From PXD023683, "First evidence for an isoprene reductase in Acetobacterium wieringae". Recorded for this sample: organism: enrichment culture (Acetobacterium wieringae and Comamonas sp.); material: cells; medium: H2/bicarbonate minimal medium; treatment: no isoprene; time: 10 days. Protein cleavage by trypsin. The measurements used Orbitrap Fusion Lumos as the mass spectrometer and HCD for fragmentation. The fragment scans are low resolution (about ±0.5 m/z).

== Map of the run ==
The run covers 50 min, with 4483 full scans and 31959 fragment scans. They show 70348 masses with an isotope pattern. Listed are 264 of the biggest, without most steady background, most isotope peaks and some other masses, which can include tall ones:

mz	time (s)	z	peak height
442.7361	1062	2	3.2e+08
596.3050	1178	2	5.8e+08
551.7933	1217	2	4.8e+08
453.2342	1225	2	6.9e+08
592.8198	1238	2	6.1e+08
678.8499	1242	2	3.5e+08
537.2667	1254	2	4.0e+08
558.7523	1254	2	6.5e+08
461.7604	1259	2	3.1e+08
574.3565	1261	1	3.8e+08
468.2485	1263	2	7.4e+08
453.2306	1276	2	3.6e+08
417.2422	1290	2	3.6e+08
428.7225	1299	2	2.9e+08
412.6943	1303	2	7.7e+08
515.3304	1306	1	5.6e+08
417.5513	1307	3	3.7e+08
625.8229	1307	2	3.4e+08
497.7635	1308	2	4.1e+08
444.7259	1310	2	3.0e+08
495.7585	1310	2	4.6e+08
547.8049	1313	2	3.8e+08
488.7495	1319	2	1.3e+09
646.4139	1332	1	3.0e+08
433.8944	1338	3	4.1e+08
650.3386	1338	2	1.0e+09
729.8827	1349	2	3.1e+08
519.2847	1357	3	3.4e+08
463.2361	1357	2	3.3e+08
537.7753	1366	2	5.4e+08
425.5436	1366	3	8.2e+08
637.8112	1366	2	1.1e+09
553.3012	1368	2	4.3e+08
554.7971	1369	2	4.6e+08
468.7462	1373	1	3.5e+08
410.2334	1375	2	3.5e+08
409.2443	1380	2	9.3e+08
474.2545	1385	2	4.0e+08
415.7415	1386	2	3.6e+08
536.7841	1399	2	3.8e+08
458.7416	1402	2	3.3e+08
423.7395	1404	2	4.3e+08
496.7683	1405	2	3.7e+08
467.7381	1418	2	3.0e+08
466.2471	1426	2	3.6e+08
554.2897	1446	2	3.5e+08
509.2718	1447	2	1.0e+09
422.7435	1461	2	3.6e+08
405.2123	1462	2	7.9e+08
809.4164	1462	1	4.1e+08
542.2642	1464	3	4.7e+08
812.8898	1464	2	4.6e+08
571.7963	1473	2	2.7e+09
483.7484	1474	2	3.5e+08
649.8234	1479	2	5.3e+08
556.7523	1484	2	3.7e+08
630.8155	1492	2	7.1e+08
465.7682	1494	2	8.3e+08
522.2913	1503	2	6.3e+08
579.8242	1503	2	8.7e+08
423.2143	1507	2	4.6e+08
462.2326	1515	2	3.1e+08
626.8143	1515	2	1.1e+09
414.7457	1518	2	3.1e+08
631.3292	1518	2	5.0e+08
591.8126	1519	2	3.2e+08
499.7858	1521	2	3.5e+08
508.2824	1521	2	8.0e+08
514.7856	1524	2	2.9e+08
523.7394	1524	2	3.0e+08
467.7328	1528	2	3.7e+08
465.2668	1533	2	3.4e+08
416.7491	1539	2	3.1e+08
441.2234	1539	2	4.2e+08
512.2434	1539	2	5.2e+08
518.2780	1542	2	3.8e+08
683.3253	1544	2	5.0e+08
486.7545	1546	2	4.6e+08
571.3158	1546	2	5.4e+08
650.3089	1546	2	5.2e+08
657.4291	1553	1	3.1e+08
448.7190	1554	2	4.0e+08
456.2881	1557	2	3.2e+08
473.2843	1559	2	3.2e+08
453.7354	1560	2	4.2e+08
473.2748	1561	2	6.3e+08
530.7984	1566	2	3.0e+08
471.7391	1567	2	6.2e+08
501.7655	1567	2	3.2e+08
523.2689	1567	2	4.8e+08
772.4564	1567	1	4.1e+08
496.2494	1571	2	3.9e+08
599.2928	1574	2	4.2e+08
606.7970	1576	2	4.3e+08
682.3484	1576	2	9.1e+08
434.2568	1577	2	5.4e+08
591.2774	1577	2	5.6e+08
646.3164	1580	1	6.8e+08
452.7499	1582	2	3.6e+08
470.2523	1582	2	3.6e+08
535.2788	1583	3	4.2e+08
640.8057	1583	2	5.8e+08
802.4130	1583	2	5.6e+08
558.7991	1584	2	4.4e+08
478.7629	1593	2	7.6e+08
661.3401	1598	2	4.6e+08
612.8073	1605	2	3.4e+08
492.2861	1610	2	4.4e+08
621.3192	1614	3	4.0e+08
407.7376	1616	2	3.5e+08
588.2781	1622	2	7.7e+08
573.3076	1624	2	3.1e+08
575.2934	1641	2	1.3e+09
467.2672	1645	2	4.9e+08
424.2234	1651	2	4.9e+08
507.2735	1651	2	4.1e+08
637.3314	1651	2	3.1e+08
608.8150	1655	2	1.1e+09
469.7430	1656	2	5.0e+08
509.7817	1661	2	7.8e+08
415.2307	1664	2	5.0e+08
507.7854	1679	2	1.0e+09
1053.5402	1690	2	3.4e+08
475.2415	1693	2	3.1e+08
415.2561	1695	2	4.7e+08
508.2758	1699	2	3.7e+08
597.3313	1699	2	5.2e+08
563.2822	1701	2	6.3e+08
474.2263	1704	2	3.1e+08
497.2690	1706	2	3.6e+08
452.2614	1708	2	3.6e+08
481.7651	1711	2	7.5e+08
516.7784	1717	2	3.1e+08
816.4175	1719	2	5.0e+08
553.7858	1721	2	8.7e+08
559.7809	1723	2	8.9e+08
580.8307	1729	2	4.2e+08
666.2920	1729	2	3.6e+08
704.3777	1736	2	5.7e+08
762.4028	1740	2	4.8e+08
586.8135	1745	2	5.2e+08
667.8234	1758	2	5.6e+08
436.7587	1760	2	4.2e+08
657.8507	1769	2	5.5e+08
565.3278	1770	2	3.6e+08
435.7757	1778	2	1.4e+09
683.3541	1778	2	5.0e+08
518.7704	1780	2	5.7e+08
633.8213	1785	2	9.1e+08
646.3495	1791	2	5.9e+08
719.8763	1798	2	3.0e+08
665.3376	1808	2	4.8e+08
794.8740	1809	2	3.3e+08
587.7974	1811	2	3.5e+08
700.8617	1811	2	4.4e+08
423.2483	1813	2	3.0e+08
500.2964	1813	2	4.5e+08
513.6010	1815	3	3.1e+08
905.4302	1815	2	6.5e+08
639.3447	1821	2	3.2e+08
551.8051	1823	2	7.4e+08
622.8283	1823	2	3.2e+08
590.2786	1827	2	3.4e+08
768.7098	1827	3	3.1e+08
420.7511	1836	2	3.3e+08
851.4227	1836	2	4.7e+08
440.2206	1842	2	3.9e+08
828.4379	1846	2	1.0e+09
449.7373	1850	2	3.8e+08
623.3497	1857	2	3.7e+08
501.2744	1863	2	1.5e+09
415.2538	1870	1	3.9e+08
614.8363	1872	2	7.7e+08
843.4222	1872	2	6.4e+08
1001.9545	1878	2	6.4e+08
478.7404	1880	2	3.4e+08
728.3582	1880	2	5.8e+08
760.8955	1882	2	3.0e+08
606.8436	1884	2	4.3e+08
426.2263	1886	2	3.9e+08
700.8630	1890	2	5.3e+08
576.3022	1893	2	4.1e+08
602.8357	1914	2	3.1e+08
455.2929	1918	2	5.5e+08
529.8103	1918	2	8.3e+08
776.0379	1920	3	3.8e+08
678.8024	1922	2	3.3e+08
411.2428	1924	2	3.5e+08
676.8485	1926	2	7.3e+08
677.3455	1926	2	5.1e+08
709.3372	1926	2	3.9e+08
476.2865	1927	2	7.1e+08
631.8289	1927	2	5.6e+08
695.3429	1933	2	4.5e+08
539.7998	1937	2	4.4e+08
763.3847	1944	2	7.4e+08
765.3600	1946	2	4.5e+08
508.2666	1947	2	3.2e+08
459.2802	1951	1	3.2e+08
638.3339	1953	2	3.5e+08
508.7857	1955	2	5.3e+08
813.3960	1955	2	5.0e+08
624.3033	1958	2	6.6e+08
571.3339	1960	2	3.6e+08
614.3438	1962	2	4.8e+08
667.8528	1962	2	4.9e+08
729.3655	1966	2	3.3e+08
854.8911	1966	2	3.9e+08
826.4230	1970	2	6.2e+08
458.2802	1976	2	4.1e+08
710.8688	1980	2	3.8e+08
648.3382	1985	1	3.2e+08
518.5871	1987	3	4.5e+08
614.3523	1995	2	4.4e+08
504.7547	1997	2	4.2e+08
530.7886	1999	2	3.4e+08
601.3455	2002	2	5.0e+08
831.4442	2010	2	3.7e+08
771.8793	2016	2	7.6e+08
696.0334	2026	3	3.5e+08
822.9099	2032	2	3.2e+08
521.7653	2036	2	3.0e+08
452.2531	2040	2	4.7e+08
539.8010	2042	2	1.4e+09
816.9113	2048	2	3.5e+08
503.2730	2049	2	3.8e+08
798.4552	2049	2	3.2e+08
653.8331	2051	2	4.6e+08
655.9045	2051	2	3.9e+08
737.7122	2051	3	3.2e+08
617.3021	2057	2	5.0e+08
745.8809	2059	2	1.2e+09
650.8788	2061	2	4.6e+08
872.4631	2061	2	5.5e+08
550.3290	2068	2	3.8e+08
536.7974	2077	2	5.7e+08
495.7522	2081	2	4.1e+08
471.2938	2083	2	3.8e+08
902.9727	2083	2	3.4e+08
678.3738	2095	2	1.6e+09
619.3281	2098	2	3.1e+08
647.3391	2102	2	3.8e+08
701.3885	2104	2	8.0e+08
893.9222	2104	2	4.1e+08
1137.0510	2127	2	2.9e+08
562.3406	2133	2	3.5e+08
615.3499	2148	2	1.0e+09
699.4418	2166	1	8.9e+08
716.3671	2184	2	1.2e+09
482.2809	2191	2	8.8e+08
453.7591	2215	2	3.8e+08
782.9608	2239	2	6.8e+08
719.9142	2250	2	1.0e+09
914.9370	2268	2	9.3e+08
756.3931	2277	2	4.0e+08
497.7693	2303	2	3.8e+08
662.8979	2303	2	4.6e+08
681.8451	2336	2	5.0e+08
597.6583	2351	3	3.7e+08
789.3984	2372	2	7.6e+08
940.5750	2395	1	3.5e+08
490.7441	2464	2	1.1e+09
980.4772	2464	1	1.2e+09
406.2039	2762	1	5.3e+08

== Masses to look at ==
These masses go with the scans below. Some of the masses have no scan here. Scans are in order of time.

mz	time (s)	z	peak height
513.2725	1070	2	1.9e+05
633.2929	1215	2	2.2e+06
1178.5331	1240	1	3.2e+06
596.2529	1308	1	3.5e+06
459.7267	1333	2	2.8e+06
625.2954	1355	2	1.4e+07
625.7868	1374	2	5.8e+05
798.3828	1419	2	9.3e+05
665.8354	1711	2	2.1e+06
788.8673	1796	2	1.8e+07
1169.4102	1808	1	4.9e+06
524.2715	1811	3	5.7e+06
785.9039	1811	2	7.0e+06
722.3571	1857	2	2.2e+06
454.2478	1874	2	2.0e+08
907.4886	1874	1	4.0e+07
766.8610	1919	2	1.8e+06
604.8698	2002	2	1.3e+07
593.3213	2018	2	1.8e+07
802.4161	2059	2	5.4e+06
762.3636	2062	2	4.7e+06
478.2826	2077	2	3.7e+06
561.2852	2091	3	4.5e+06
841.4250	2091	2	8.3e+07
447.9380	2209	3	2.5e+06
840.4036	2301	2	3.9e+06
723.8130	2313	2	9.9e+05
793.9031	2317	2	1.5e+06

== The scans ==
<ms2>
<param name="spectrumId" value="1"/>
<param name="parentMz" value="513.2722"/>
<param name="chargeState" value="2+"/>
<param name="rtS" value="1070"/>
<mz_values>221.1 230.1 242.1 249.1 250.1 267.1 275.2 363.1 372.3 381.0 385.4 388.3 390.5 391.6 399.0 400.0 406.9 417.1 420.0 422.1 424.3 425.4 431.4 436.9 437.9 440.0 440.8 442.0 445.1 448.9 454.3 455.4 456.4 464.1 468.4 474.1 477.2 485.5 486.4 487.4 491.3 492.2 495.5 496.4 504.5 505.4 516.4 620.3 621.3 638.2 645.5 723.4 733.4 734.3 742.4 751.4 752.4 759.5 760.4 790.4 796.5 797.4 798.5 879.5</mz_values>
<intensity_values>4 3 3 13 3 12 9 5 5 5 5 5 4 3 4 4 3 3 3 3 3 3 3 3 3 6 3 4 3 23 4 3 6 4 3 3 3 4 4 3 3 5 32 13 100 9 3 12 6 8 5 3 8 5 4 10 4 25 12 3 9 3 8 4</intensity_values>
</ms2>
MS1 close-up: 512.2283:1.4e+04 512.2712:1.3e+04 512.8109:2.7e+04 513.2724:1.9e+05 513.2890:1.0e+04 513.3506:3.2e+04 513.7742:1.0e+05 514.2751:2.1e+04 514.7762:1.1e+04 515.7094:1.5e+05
Rank 1: EHNEQIKK (99%)
Assigned peaks: 275.2 y(2); 388.3 y(3); 516.4 y(4); 645.5 y(5); 759.5 y(6); 448.9 y(7)++; 267.1 b(2); 638.2 b(5); 751.4 b(6); 742.4 y(6)-NH3; 249.1 b(2)-H2O; 363.1 b(3)-H2O; 492.2 b(4)-H2O; 620.3 b(5)-H2O; 733.4 b(6)-H2O; 504.5 p-H2O++; 752.4 b(6) isotope; 760.4 y(6) isotope

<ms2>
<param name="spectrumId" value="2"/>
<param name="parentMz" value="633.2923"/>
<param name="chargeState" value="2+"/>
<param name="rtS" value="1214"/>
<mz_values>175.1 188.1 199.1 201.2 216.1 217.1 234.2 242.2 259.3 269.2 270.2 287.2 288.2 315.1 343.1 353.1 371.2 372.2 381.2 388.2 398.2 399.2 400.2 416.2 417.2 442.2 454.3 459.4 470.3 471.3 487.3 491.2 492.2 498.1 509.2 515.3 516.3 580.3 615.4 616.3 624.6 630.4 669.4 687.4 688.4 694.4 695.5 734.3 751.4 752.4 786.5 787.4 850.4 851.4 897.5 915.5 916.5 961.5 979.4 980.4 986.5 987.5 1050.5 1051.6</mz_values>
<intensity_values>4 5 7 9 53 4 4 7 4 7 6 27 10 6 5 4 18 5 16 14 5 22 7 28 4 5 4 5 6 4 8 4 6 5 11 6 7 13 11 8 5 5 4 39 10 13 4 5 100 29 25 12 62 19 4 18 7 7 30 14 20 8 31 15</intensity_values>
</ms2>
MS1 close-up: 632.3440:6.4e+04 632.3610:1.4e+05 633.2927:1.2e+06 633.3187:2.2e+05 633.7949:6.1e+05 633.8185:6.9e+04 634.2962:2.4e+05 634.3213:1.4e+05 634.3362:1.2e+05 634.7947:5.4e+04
Rank 1: TNAEVGNAQM[Oxidation]SK (98%)
Assigned peaks: 234.2 y(2); 381.2 y(3); 509.2 y(4); 580.3 y(5); 694.4 y(6); 751.4 y(7); 850.4 y(8); 979.4 y(9); 1050.5 y(10); 216.1 b(2); 287.2 b(3); 416.2 b(4); 515.3 b(5); 491.2 y(4)-H2O; 492.2 y(4)-NH3; 734.3 y(7)-NH3; 961.5 y(9)-H2O; 199.1 b(2)-NH3; 269.2 b(3)-H2O; 398.2 b(4)-H2O; 399.2 b(4)-NH3; 669.4 b(7)-NH3; 188.1 a(2); 259.3 a(3); 388.2 a(4); 487.3 a(5); 400.2 b(4)-NH3 isotope; 417.2 b(4) isotope; 695.5 y(6) isotope; 752.4 y(7) isotope; 851.4 y(8) isotope; 980.4 y(9) isotope; 1051.6 y(10) isotope

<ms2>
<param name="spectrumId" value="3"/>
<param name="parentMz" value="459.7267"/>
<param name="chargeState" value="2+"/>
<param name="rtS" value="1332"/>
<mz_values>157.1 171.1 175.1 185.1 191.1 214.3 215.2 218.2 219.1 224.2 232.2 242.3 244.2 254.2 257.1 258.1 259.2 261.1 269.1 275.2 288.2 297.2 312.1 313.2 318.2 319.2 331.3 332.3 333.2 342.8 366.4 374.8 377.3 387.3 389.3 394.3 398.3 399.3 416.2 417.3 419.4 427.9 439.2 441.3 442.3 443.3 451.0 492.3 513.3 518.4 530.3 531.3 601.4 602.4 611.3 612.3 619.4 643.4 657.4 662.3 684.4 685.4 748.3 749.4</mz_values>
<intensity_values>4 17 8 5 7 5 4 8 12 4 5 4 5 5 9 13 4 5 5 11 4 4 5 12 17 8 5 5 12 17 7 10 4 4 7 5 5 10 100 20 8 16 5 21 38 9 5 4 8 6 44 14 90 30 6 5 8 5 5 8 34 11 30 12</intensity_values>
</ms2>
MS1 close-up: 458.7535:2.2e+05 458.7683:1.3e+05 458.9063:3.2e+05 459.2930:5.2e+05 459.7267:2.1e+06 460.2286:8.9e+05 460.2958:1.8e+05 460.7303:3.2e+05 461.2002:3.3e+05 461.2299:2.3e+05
Rank 1: GLM[Oxidation]ANPSGR (99%)
Assigned peaks: 175.1 y(1); 232.2 y(2); 319.2 y(3); 416.2 y(4); 530.3 y(5); 601.4 y(6); 748.3 y(7); 374.8 y(7)++; 171.1 b(2); 318.2 b(3); 389.3 b(4); 157.1 y(1)-H2O; 398.3 y(4)-H2O; 513.3 y(5)-NH3; 417.3 y(4) isotope; 531.3 y(5) isotope; 602.4 y(6) isotope; 749.4 y(7) isotope

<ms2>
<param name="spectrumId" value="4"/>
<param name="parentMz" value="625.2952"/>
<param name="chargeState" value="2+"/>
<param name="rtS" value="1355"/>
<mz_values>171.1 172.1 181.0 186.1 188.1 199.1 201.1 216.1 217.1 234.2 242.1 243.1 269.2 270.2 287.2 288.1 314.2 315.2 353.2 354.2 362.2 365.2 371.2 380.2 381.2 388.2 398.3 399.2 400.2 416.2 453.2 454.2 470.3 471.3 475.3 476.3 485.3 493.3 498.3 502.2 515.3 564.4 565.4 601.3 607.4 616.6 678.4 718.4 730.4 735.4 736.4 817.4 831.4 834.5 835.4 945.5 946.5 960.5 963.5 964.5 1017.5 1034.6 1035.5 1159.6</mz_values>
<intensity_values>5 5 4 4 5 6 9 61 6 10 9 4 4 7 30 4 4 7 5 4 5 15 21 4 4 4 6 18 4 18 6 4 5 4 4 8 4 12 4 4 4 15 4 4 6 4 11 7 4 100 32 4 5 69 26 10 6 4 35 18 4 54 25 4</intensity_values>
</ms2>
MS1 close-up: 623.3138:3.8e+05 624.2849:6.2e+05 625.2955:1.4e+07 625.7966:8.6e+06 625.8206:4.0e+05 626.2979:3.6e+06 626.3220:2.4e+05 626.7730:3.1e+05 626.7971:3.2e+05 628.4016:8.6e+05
Compared with scan 2, this peptide measures about 15.99 Da lighter. Shared peaks include that scan's b(2), b(3), b(4), b(5) and y(2). Shifted by that mass: scan 2's y(3) to 365.2, y(4) to 493.3, y(5) to 564.4, y(6) to 678.4, y(7) to 735.4.
Rank 1: TNAEVGNAQMSK (99%)
Assigned peaks: 234.2 y(2); 365.2 y(3); 493.3 y(4); 564.4 y(5); 678.4 y(6); 735.4 y(7); 834.5 y(8); 963.5 y(9); 1034.6 y(10); 216.1 b(2); 287.2 b(3); 416.2 b(4); 515.3 b(5); 475.3 y(4)-H2O; 476.3 y(4)-NH3; 718.4 y(7)-NH3; 817.4 y(8)-NH3; 945.5 y(9)-H2O; 1017.5 y(10)-NH3; 199.1 b(2)-NH3; 269.2 b(3)-H2O; 270.2 b(3)-NH3; 398.3 b(4)-H2O; 399.2 b(4)-NH3; 498.3 b(5)-NH3; 188.1 a(2); 388.2 a(4); 400.2 b(4)-NH3 isotope; 565.4 y(5) isotope; 736.4 y(7) isotope; 835.4 y(8) isotope; 964.5 y(9) isotope; 1035.5 y(10) isotope

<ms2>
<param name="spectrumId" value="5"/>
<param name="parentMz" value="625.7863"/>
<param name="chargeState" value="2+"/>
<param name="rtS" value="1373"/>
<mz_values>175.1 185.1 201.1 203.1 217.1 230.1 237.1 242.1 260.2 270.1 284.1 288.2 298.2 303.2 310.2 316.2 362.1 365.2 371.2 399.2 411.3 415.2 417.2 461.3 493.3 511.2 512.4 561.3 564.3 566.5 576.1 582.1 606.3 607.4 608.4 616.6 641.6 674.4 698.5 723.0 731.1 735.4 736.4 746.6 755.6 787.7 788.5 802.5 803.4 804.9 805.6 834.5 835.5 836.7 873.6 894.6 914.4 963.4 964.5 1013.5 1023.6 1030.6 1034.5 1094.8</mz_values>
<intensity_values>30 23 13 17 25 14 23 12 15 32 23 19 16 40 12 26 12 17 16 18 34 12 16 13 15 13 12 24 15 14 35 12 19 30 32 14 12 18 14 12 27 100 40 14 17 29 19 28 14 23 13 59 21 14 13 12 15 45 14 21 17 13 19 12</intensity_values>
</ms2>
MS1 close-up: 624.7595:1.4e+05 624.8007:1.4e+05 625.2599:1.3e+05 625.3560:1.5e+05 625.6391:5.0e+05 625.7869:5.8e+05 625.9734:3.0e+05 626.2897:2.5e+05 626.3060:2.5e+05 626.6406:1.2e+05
Relative to scan 4, the neutral mass is about 0.98 Da heavier. The peaks in common include scan 4's y(3), y(4), y(5), y(7), y(8), y(9) and y(10).
Rank 1: TN[Deamidated]AEVGNAQMSK (95%)
Assigned peaks: 365.2 y(3); 493.3 y(4); 564.3 y(5); 735.4 y(7); 834.5 y(8); 963.4 y(9); 1034.5 y(10); 217.1 b(2); 288.2 b(3); 417.2 b(4); 270.1 b(3)-H2O; 399.2 b(4)-H2O; 260.2 a(3); 736.4 y(7) isotope; 835.5 y(8) isotope; 964.5 y(9) isotope

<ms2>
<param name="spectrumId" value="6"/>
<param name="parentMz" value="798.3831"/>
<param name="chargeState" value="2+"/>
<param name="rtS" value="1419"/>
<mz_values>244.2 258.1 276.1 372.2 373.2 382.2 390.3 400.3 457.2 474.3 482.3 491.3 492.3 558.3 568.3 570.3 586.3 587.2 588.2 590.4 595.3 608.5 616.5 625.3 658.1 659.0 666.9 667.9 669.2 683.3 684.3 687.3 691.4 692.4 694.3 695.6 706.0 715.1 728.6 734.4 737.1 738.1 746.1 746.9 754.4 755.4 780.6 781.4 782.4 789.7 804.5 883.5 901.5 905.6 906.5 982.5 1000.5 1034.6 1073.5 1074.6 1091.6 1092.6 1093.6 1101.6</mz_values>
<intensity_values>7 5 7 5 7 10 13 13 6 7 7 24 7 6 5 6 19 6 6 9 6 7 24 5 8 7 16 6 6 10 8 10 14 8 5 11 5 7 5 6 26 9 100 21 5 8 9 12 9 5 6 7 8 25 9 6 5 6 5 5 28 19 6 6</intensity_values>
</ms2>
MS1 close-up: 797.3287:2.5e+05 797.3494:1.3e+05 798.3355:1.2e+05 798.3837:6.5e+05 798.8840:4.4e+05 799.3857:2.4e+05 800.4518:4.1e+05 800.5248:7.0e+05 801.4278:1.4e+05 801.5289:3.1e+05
Rank 1: no reliable match

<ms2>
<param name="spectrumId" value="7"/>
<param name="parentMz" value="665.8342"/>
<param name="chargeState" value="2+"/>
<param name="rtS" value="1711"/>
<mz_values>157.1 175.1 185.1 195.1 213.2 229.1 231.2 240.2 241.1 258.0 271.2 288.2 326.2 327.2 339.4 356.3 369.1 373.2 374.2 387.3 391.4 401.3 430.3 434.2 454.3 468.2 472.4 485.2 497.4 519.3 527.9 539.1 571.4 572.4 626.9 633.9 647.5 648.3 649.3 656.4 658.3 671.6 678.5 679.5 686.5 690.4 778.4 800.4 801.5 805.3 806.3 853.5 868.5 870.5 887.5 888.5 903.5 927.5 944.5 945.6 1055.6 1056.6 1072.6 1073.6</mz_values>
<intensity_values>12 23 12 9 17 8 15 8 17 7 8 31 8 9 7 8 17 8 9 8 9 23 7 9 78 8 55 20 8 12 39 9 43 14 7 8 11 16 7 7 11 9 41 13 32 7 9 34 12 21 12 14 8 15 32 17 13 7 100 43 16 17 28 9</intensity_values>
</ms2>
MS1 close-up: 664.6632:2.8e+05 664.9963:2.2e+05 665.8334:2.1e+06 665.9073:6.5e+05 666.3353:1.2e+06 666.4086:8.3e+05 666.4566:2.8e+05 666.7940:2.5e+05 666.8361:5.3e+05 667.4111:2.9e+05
Rank 1: EEQGSNDVAIIR (99%)
Assigned peaks: 175.1 y(1); 288.2 y(2); 401.3 y(3); 472.4 y(4); 571.4 y(5); 686.5 y(6); 800.4 y(7); 887.5 y(8); 944.5 y(9); 1072.6 y(10); 387.3 b(3); 157.1 y(1)-H2O; 271.2 y(2)-NH3; 454.3 y(4)-H2O; 870.5 y(8)-NH3; 927.5 y(9)-NH3; 1055.6 y(10)-NH3; 241.1 b(2)-H2O; 369.1 b(3)-H2O; 231.2 a(2); 572.4 y(5) isotope; 801.5 y(7) isotope; 888.5 y(8) isotope; 945.6 y(9) isotope; 1073.6 y(10) isotope

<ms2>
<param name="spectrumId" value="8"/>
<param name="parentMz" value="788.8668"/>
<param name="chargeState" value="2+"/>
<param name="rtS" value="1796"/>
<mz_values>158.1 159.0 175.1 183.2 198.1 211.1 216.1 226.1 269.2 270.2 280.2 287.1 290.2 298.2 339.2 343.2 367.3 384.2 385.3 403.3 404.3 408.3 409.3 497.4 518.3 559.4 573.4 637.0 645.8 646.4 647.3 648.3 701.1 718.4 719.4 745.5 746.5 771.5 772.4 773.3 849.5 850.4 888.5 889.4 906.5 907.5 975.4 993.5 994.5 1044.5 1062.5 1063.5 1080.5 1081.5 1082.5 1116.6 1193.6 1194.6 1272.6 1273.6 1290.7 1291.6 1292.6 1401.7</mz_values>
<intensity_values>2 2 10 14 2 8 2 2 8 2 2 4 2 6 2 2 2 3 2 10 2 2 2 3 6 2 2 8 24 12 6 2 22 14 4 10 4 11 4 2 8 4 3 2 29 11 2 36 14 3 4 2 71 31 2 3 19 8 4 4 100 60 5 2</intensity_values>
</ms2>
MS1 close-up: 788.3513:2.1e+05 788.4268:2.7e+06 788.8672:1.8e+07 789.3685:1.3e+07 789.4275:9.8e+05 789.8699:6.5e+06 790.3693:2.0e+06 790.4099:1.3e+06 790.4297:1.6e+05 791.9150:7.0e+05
Rank 1: ASQPLSSGMAEDIDR (99%)
Assigned peaks: 175.1 y(1); 290.2 y(2); 403.3 y(3); 518.3 y(4); 647.3 y(5); 718.4 y(6); 849.5 y(7); 906.5 y(8); 993.5 y(9); 1080.5 y(10); 1193.6 y(11); 1290.7 y(12); 645.8 y(12)++; 287.1 b(3); 384.2 b(4); 497.4 b(5); 888.5 y(8)-H2O; 975.4 y(9)-H2O; 1062.5 y(10)-H2O; 1272.6 y(12)-H2O; 637.0 y(12)-H2O++; 1401.7 y(13)-NH3; 701.1 y(13)-H2O++; 269.2 b(3)-H2O; 367.3 b(4)-NH3; 404.3 y(3) isotope; 648.3 y(5) isotope; 719.4 y(6) isotope; 850.4 y(7) isotope; 907.5 y(8) isotope; 994.5 y(9) isotope; 1081.5 y(10) isotope; 1194.6 y(11) isotope; 1291.6 y(12) isotope

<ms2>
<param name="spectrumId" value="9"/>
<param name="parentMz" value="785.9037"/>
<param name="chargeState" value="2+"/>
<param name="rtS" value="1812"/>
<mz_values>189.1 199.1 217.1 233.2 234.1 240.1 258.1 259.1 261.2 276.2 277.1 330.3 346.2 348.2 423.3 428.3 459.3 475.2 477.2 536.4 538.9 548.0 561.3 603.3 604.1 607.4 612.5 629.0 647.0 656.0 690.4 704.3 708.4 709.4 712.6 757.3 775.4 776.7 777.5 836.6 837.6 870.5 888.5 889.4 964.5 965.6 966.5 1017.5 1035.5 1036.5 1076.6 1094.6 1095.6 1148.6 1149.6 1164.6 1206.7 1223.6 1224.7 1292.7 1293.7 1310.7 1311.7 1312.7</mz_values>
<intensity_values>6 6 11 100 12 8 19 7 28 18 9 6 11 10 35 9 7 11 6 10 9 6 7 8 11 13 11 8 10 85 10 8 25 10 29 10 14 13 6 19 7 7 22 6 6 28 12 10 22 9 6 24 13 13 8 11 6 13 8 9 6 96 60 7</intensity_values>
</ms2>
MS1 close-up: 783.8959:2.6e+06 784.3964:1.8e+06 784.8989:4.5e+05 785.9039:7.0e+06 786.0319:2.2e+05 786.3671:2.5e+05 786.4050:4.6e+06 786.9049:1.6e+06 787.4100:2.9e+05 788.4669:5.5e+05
Rank 1: FISEEEKTAIFEK (99%)
Assigned peaks: 276.2 y(2); 423.3 y(3); 536.4 y(4); 607.4 y(5); 708.4 y(6); 836.6 y(7); 965.6 y(8); 1094.6 y(9); 548.0 y(9)++; 1223.6 y(10); 612.5 y(10)++; 1310.7 y(11); 656.0 y(11)++; 712.6 y(12)++; 261.2 b(2); 348.2 b(3); 477.2 b(4); 964.5 b(8); 1035.5 b(9); 1148.6 b(10); 258.1 y(2)-H2O; 690.4 y(6)-H2O; 1076.6 y(9)-H2O; 538.9 y(9)-H2O++; 1206.7 y(10)-NH3; 603.3 y(10)-H2O++; 1292.7 y(11)-H2O; 647.0 y(11)-H2O++; 330.3 b(3)-H2O; 459.3 b(4)-H2O; 1017.5 b(9)-H2O; 233.2 a(2); 709.4 y(6) isotope; 837.6 y(7) isotope; 966.5 y(8) isotope; 1036.5 b(9) isotope; 1095.6 y(9) isotope; 1149.6 b(10) isotope; 1224.7 y(10) isotope; 1311.7 y(11) isotope

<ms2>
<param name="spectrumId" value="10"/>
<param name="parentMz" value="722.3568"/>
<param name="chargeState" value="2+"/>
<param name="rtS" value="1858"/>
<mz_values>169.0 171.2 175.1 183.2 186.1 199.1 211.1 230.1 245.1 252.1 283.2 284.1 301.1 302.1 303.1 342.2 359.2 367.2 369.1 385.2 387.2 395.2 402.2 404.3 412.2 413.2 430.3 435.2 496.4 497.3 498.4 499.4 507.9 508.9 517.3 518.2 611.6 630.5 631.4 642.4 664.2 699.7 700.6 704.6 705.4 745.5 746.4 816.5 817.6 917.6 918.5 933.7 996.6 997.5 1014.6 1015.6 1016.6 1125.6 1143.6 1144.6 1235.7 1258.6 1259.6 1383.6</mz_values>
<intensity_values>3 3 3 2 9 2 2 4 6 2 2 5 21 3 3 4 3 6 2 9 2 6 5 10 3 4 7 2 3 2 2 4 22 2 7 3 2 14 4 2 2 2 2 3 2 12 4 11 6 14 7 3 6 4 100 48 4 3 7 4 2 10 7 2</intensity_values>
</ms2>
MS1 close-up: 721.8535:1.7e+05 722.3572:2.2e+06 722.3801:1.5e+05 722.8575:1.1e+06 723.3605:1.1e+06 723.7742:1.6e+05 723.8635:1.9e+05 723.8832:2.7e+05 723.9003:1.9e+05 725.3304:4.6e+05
Rank 1: ANDEPTADLLTQR (99%)
Assigned peaks: 175.1 y(1); 303.1 y(2); 404.3 y(3); 517.3 y(4); 630.5 y(5); 745.5 y(6); 816.5 y(7); 917.6 y(8); 1014.6 y(9); 507.9 y(9)++; 1143.6 y(10); 1258.6 y(11); 186.1 b(2); 301.1 b(3); 430.3 b(4); 996.6 y(9)-H2O; 1125.6 y(10)-H2O; 169.0 b(2)-NH3; 283.2 b(3)-H2O; 284.1 b(3)-NH3; 412.2 b(4)-H2O; 413.2 b(4)-NH3; 402.2 a(4); 518.2 y(4) isotope; 631.4 y(5) isotope; 746.4 y(6) isotope; 817.6 y(7) isotope; 918.5 y(8) isotope; 1015.6 y(9) isotope; 1144.6 y(10) isotope; 1259.6 y(11) isotope

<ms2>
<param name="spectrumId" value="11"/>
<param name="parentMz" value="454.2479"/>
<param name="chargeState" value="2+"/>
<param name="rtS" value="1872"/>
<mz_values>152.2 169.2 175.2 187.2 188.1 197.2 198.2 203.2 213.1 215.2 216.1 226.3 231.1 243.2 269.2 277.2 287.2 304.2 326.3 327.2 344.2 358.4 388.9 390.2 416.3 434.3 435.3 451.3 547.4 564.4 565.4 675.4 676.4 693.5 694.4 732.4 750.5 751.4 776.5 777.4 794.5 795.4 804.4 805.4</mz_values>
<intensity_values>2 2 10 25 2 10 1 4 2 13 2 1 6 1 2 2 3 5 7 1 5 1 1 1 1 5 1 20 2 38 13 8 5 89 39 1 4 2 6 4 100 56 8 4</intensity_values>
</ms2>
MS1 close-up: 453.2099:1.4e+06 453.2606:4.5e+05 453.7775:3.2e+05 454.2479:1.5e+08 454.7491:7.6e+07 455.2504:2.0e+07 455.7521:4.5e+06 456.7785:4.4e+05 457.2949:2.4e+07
Rank 1: ITELFER (99%)
Assigned peaks: 175.2 y(1); 304.2 y(2); 451.3 y(3); 564.4 y(4); 693.5 y(5); 794.5 y(6); 215.2 b(2); 344.2 b(3); 287.2 y(2)-NH3; 434.3 y(3)-NH3; 675.4 y(5)-H2O; 776.5 y(6)-H2O; 197.2 b(2)-H2O; 326.3 b(3)-H2O; 187.2 a(2); 435.3 y(3)-NH3 isotope; 565.4 y(4) isotope; 694.4 y(5) isotope; 795.4 y(6) isotope

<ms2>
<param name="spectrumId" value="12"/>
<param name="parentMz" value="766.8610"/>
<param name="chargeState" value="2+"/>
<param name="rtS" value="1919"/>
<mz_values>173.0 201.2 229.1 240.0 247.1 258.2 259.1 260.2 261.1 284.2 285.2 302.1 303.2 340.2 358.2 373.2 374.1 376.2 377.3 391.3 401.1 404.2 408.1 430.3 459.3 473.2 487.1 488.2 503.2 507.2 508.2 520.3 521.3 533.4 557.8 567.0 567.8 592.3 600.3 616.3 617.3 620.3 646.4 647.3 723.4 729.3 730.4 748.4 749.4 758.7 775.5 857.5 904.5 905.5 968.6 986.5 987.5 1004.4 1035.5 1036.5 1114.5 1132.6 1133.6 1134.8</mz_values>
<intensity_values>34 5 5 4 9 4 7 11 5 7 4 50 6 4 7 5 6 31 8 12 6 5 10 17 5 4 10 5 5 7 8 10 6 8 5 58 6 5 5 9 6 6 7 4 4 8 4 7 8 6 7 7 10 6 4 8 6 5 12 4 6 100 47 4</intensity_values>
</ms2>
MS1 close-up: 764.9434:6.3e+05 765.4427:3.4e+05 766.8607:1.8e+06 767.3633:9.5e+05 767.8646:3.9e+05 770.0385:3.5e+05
Rank 1: [Carbamyl]-EEVPMEEIEKEK (85%); or other (15%)
Assigned peaks: 404.2 y(3); 533.4 y(4); 646.4 y(5); 775.5 y(6); 904.5 y(7); 1035.5 y(8); 1132.6 y(9); 567.0 y(9)++; 616.3 y(10)++; 173.0 b(1); 302.1 b(2); 401.1 b(3); 258.2 y(2)-H2O; 259.1 y(2)-NH3; 1114.5 y(9)-H2O; 284.2 b(2)-H2O; 373.2 a(3); 647.3 y(5) isotope; 905.5 y(7) isotope; 1036.5 y(8) isotope; 1133.6 y(9) isotope

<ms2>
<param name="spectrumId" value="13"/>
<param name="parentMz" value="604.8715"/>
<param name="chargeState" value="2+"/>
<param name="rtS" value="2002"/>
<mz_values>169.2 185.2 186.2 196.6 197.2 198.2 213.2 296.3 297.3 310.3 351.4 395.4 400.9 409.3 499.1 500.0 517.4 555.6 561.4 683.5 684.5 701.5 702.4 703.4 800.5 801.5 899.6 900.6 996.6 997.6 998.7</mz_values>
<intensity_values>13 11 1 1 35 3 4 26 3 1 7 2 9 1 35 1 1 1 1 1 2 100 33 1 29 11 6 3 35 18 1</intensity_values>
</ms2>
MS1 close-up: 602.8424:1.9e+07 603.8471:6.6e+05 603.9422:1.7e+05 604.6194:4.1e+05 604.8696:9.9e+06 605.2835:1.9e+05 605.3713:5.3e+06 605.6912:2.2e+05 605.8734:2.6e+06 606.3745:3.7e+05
Rank 1: VIPVVPSTGLAR (99%)
Assigned peaks: 517.4 y(5); 701.5 y(7); 351.4 y(7)++; 800.5 y(8); 400.9 y(8)++; 899.6 y(9); 996.6 y(10); 499.1 y(10)++; 213.2 b(2); 310.3 b(3); 409.3 b(4); 185.2 a(2); 702.4 y(7) isotope; 801.5 y(8) isotope; 900.6 y(9) isotope; 997.6 y(10) isotope

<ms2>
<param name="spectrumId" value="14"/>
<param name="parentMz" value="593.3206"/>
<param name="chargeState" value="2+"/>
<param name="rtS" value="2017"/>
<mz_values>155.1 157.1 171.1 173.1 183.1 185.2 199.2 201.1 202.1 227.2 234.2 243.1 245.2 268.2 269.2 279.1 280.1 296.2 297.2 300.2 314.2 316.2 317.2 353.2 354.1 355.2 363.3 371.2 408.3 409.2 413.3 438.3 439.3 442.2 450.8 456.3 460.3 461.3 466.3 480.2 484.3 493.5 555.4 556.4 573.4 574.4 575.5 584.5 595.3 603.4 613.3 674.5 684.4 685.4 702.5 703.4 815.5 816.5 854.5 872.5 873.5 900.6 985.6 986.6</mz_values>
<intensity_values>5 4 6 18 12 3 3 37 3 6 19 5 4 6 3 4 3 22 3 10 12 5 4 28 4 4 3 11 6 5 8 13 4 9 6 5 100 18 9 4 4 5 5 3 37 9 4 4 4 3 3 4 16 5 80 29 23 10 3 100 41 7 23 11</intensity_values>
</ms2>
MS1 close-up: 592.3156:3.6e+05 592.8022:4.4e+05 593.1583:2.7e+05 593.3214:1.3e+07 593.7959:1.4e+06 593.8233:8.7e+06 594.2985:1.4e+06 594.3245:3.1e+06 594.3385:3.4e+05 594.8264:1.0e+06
Rank 1: EALGIELPESK (99%)
Assigned peaks: 234.2 y(2); 363.3 y(3); 460.3 y(4); 573.4 y(5); 702.5 y(6); 815.5 y(7); 408.3 y(7)++; 872.5 y(8); 985.6 y(9); 201.1 b(2); 314.2 b(3); 371.2 b(4); 484.3 b(5); 613.3 b(6); 442.2 y(4)-H2O; 555.4 y(5)-H2O; 684.4 y(6)-H2O; 854.5 y(8)-H2O; 183.1 b(2)-H2O; 296.2 b(3)-H2O; 353.2 b(4)-H2O; 466.3 b(5)-H2O; 595.3 b(6)-H2O; 173.1 a(2); 456.3 a(5); 354.1 b(4)-H2O isotope; 461.3 y(4) isotope; 574.4 y(5) isotope; 703.4 y(6) isotope; 816.5 y(7) isotope; 873.5 y(8) isotope; 986.6 y(9) isotope

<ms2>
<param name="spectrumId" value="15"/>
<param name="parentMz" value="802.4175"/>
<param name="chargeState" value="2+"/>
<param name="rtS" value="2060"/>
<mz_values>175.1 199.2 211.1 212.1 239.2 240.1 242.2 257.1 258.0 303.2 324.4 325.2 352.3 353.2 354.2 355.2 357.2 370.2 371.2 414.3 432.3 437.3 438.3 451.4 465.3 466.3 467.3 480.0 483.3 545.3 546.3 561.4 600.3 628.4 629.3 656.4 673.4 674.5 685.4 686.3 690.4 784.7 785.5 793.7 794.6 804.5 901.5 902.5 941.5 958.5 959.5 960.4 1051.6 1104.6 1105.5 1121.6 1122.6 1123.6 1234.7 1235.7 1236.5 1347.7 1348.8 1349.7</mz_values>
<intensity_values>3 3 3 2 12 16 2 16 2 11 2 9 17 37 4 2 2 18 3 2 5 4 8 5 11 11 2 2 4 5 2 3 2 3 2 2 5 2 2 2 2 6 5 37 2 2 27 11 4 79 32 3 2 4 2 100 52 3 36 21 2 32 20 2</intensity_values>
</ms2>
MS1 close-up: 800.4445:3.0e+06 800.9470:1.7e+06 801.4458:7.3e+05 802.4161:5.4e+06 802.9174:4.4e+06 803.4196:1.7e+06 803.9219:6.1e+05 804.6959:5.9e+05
Rank 1: QQLIYGPMQIEQR (99%)
Assigned peaks: 175.1 y(1); 303.2 y(2); 432.3 y(3); 545.3 y(4); 673.4 y(5); 901.5 y(7); 451.4 y(7)++; 958.5 y(8); 480.0 y(8)++; 1121.6 y(9); 561.4 y(9)++; 1234.7 y(10); 1347.7 y(11); 257.1 b(2); 370.2 b(3); 483.3 b(4); 414.3 y(3)-H2O; 656.4 y(5)-NH3; 941.5 y(8)-NH3; 1104.6 y(9)-NH3; 239.2 b(2)-H2O; 240.1 b(2)-NH3; 352.3 b(3)-H2O; 353.2 b(3)-NH3; 465.3 b(4)-H2O; 628.4 b(5)-H2O; 685.4 b(6)-H2O; 793.7 p-H2O++; 354.2 b(3)-NH3 isotope; 371.2 b(3) isotope; 546.3 y(4) isotope; 674.5 y(5) isotope; 902.5 y(7) isotope; 959.5 y(8) isotope; 1105.5 y(9)-NH3 isotope; 1122.6 y(9) isotope; 1235.7 y(10) isotope; 1348.8 y(11) isotope

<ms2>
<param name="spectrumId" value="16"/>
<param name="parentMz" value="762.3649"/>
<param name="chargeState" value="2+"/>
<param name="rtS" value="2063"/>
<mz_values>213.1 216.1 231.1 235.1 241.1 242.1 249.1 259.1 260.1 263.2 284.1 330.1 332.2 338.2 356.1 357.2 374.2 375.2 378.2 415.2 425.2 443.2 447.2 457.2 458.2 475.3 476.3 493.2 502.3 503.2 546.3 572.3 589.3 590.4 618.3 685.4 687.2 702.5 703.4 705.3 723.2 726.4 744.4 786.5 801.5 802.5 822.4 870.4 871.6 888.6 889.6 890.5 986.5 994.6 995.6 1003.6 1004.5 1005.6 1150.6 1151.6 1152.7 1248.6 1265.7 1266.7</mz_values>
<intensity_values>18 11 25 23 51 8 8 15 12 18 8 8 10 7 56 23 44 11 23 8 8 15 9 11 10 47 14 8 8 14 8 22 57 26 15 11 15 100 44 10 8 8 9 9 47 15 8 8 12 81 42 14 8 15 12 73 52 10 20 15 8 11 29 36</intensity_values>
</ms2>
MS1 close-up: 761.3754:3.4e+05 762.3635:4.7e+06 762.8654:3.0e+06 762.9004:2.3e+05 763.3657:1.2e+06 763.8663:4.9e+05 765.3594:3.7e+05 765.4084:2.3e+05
Rank 1: EEDFDSVINTNLK (99%)
Assigned peaks: 475.3 y(4); 589.3 y(5); 702.5 y(6); 801.5 y(7); 888.6 y(8); 1003.6 y(9); 502.3 y(9)++; 1150.6 y(10); 1265.7 y(11); 259.1 b(2); 723.2 b(6); 822.4 b(7); 457.2 y(4)-H2O; 572.3 y(5)-NH3; 685.4 y(6)-NH3; 870.4 y(8)-H2O; 871.6 y(8)-NH3; 986.5 y(9)-NH3; 1248.6 y(11)-NH3; 241.1 b(2)-H2O; 356.1 b(3)-H2O; 503.2 b(4)-H2O; 618.3 b(5)-H2O; 705.3 b(6)-H2O; 231.1 a(2); 493.2 a(4); 374.2 b(3) or y(3); 476.3 y(4) isotope; 590.4 y(5) isotope; 703.4 y(6) isotope; 802.5 y(7) isotope; 889.6 y(8) isotope; 1004.5 y(9) isotope; 1151.6 y(10) isotope

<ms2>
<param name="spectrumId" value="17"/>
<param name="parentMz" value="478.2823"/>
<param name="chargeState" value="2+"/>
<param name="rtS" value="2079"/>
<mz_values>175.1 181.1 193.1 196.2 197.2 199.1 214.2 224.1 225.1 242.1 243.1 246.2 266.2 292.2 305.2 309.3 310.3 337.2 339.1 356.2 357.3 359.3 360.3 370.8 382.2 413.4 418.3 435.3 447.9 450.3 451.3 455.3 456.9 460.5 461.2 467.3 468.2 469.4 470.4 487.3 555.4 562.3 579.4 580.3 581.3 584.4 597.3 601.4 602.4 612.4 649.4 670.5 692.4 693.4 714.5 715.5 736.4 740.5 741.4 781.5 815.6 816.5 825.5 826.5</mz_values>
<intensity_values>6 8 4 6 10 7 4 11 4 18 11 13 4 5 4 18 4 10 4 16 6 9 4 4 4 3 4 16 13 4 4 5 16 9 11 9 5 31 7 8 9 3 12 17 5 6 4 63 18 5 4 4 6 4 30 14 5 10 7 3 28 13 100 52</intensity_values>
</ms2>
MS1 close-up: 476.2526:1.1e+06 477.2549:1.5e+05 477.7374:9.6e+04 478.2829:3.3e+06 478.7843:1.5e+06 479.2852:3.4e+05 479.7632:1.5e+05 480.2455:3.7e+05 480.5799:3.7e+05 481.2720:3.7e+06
Rank 1: [Carbamyl]-PTINQLVK (65%); or other (35%)
Assigned peaks: 246.2 y(2); 359.3 y(3); 487.3 y(4); 601.4 y(5); 714.5 y(6); 815.6 y(7); 242.1 b(2); 597.3 b(5); 584.4 y(5)-NH3; 224.1 b(2)-H2O; 337.2 b(3)-H2O; 579.4 b(5)-H2O; 580.3 b(5)-NH3; 692.4 b(6)-H2O; 214.2 a(2); 781.5 a(7); 469.4 p-H2O++; 581.3 b(5)-NH3 isotope; 602.4 y(5) isotope; 715.5 y(6) isotope; 816.5 y(7) isotope

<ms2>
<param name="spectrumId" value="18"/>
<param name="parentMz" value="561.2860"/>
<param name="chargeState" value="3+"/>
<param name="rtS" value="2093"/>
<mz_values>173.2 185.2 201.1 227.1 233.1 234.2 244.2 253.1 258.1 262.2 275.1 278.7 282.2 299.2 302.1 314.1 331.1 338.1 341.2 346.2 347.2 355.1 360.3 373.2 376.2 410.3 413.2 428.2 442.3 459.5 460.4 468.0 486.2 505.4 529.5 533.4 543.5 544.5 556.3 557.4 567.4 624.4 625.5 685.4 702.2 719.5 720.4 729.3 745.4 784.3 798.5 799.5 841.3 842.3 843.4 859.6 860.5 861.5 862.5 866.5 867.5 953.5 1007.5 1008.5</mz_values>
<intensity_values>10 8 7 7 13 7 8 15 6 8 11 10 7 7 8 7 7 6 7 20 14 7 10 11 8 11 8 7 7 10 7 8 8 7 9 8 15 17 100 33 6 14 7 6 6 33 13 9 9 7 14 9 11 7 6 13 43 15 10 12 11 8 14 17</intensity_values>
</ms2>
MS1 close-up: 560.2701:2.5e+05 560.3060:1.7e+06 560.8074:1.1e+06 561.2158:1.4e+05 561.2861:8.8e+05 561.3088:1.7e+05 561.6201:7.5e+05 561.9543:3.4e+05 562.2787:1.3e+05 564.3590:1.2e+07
Rank 1: ATEALNESFYPLAQK (99%)
Assigned peaks: 275.1 y(2); 346.2 y(3); 556.3 y(5); 278.7 y(5)++; 719.5 y(6); 360.3 y(6)++; 866.5 y(7); 953.5 y(8); 173.2 b(2); 302.1 b(3); 373.2 b(4); 486.2 b(5); 729.3 b(7); 258.1 y(2)-NH3; 442.3 y(4)-NH3; 355.1 b(4)-H2O; 557.4 y(5) isotope; 720.4 y(6) isotope

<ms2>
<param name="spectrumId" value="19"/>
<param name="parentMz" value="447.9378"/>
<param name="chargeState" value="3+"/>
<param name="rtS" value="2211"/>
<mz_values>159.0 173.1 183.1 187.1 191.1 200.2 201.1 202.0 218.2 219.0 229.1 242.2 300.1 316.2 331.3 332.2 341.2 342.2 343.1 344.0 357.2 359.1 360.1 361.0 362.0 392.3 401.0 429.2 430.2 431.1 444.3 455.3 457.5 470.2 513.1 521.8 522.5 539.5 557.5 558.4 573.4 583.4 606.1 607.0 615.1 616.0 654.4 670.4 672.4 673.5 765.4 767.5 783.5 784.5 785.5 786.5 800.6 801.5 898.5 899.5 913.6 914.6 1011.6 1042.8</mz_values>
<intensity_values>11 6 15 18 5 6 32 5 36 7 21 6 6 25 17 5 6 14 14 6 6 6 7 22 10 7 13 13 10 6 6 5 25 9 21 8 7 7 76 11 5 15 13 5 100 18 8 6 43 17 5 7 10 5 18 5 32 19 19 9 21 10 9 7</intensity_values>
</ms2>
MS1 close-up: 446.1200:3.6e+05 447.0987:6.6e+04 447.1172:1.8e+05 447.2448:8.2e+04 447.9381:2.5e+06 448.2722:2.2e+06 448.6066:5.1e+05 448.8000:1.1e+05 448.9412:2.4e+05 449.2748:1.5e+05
Rank 1: LDAELKDLLLAK (99%)
Assigned peaks: 218.2 y(2); 331.3 y(3); 444.3 y(4); 672.4 y(6); 800.6 y(7); 401.0 y(7)++; 913.6 y(8); 457.5 y(8)++; 1042.8 y(9); 615.1 y(11)++; 229.1 b(2); 300.1 b(3); 429.2 b(4); 670.4 b(6); 785.5 b(7); 898.5 b(8); 1011.6 b(9); 200.2 y(2)-H2O; 539.5 y(5)-H2O; 783.5 y(7)-NH3; 513.1 y(9)-H2O++; 606.1 y(11)-H2O++; 767.5 b(7)-H2O; 201.1 a(2); 557.5 y(5) or y(10)++; 673.5 y(6) isotope; 784.5 y(7)-NH3 isotope; 786.5 b(7) isotope; 801.5 y(7) isotope; 899.5 b(8) isotope; 914.6 y(8) isotope

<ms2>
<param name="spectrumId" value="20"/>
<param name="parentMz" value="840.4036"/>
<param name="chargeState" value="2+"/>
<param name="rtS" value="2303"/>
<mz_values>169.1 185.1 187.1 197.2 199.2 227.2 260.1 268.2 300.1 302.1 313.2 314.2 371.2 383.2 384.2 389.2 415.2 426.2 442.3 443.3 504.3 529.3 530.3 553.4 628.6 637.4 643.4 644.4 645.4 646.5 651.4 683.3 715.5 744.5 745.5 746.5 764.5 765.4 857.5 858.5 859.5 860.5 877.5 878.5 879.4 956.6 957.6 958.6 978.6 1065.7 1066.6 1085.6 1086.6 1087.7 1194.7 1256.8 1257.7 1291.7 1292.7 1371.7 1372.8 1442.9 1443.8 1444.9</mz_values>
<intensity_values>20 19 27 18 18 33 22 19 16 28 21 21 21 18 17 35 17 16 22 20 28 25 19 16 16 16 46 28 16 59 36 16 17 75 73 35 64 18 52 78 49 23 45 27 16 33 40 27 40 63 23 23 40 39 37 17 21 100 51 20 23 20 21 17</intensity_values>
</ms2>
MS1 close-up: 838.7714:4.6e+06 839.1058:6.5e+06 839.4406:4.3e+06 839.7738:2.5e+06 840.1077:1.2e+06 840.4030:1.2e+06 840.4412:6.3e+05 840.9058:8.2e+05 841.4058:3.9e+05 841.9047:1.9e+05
Rank 1: ADDSPESTILFDELK (99%)
Assigned peaks: 260.1 y(2); 389.2 y(3); 504.3 y(4); 651.4 y(5); 764.5 y(6); 877.5 y(7); 978.6 y(8); 1065.7 y(9); 1194.7 y(10); 1291.7 y(11); 646.5 y(11)++; 187.1 b(2); 302.1 b(3); 169.1 b(2)-H2O; 371.2 b(4)-H2O; 765.4 y(6) isotope; 878.5 y(7) isotope; 1066.6 y(9) isotope; 1292.7 y(11) isotope

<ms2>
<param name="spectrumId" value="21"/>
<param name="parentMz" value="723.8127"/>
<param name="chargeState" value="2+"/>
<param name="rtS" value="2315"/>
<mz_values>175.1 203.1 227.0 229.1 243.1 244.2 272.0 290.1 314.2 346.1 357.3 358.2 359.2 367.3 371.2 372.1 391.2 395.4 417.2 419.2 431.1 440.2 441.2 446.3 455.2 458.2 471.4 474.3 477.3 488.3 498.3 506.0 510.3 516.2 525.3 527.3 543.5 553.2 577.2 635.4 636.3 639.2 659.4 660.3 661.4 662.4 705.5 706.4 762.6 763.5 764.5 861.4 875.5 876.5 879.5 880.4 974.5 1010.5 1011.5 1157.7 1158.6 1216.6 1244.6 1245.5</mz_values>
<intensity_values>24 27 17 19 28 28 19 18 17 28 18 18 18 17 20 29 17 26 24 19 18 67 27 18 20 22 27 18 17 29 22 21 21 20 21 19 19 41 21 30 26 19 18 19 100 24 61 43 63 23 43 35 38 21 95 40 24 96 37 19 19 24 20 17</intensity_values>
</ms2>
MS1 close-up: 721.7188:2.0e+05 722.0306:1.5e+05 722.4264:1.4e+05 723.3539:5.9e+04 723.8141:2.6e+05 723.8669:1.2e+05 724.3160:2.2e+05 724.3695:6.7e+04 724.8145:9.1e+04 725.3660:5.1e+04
Rank 1: SDSFMDEFEAIR (99%)
Assigned peaks: 359.2 y(3); 488.3 y(4); 635.4 y(5); 764.5 y(6); 879.5 y(7); 440.2 y(7)++; 1010.5 y(8); 506.0 y(8)++; 1157.7 y(9); 1244.6 y(10); 203.1 b(2); 290.1 b(3); 419.2 b(4)-H2O; 175.1 a(2) or y(1); 880.4 y(7) isotope; 1011.5 y(8) isotope; 1245.5 y(10) isotope

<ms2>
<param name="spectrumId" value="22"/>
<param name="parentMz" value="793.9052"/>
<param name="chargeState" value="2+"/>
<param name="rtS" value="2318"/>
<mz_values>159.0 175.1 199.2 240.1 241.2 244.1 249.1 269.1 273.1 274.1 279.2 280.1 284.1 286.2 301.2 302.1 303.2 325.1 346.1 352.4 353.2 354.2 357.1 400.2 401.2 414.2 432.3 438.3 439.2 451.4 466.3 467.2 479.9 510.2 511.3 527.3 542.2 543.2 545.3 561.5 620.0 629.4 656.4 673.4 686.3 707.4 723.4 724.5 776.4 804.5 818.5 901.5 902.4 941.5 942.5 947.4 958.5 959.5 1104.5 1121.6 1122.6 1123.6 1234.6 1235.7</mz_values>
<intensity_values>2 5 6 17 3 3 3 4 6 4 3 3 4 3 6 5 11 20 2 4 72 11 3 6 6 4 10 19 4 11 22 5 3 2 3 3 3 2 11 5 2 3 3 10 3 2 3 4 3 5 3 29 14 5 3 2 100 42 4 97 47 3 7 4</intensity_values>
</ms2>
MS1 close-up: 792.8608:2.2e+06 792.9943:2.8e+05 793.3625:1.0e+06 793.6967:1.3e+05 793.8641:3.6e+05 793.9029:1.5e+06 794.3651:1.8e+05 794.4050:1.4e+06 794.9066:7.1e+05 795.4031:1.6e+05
Compared with scan 15, the neutral mass is about 17.02 Da lighter. Recurring here: that scan's y(5), y(7), y(7)++, y(8), y(8)++, y(9), y(9)++ and y(10). Shifted by that mass: scan 15's b(2) to 240.1, b(3) to 353.2, b(4) to 466.3.
Rank 1: [Gln->pyro-Glu]-QQLIYGPMQIEQR (99%)
Assigned peaks: 175.1 y(1); 303.2 y(2); 432.3 y(3); 545.3 y(4); 673.4 y(5); 804.5 y(6); 901.5 y(7); 451.4 y(7)++; 958.5 y(8); 479.9 y(8)++; 1121.6 y(9); 561.5 y(9)++; 1234.6 y(10); 240.1 b(2); 353.2 b(3); 466.3 b(4); 629.4 b(5); 686.3 b(6); 286.2 y(2)-NH3; 414.2 y(3)-H2O; 527.3 y(4)-H2O; 656.4 y(5)-NH3; 941.5 y(8)-NH3; 1104.5 y(9)-NH3; 325.1 a(3); 438.3 a(4); 354.2 b(3) isotope; 467.2 b(4) isotope; 902.4 y(7) isotope; 942.5 y(8)-NH3 isotope; 959.5 y(8) isotope; 1122.6 y(9) isotope; 1235.7 y(10) isotope

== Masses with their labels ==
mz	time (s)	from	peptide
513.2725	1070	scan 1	EHNEQIKK
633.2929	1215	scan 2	TNAEVGNAQM[Oxidation]SK
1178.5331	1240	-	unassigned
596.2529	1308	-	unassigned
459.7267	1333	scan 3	GLM[Oxidation]ANPSGR
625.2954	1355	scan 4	TNAEVGNAQMSK
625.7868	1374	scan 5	TN[Deamidated]AEVGNAQMSK
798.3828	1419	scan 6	unassigned
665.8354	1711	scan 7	EEQGSNDVAIIR
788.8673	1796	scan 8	ASQPLSSGMAEDIDR
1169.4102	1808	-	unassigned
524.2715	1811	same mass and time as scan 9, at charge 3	FISEEEKTAIFEK
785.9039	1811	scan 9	FISEEEKTAIFEK
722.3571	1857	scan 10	ANDEPTADLLTQR
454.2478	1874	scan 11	ITELFER
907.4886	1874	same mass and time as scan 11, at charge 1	ITELFER
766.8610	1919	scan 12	[Carbamyl]-EEVPMEEIEKEK
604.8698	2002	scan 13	VIPVVPSTGLAR
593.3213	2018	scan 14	EALGIELPESK
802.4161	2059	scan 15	QQLIYGPMQIEQR
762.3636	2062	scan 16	EEDFDSVINTNLK
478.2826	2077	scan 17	[Carbamyl]-PTINQLVK (uncertain)
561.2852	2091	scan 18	ATEALNESFYPLAQK
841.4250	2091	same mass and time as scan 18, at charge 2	ATEALNESFYPLAQK
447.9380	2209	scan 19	LDAELKDLLLAK
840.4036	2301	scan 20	ADDSPESTILFDELK
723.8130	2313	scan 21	SDSFMDEFEAIR
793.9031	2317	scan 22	[Gln->pyro-Glu]-QQLIYGPMQIEQR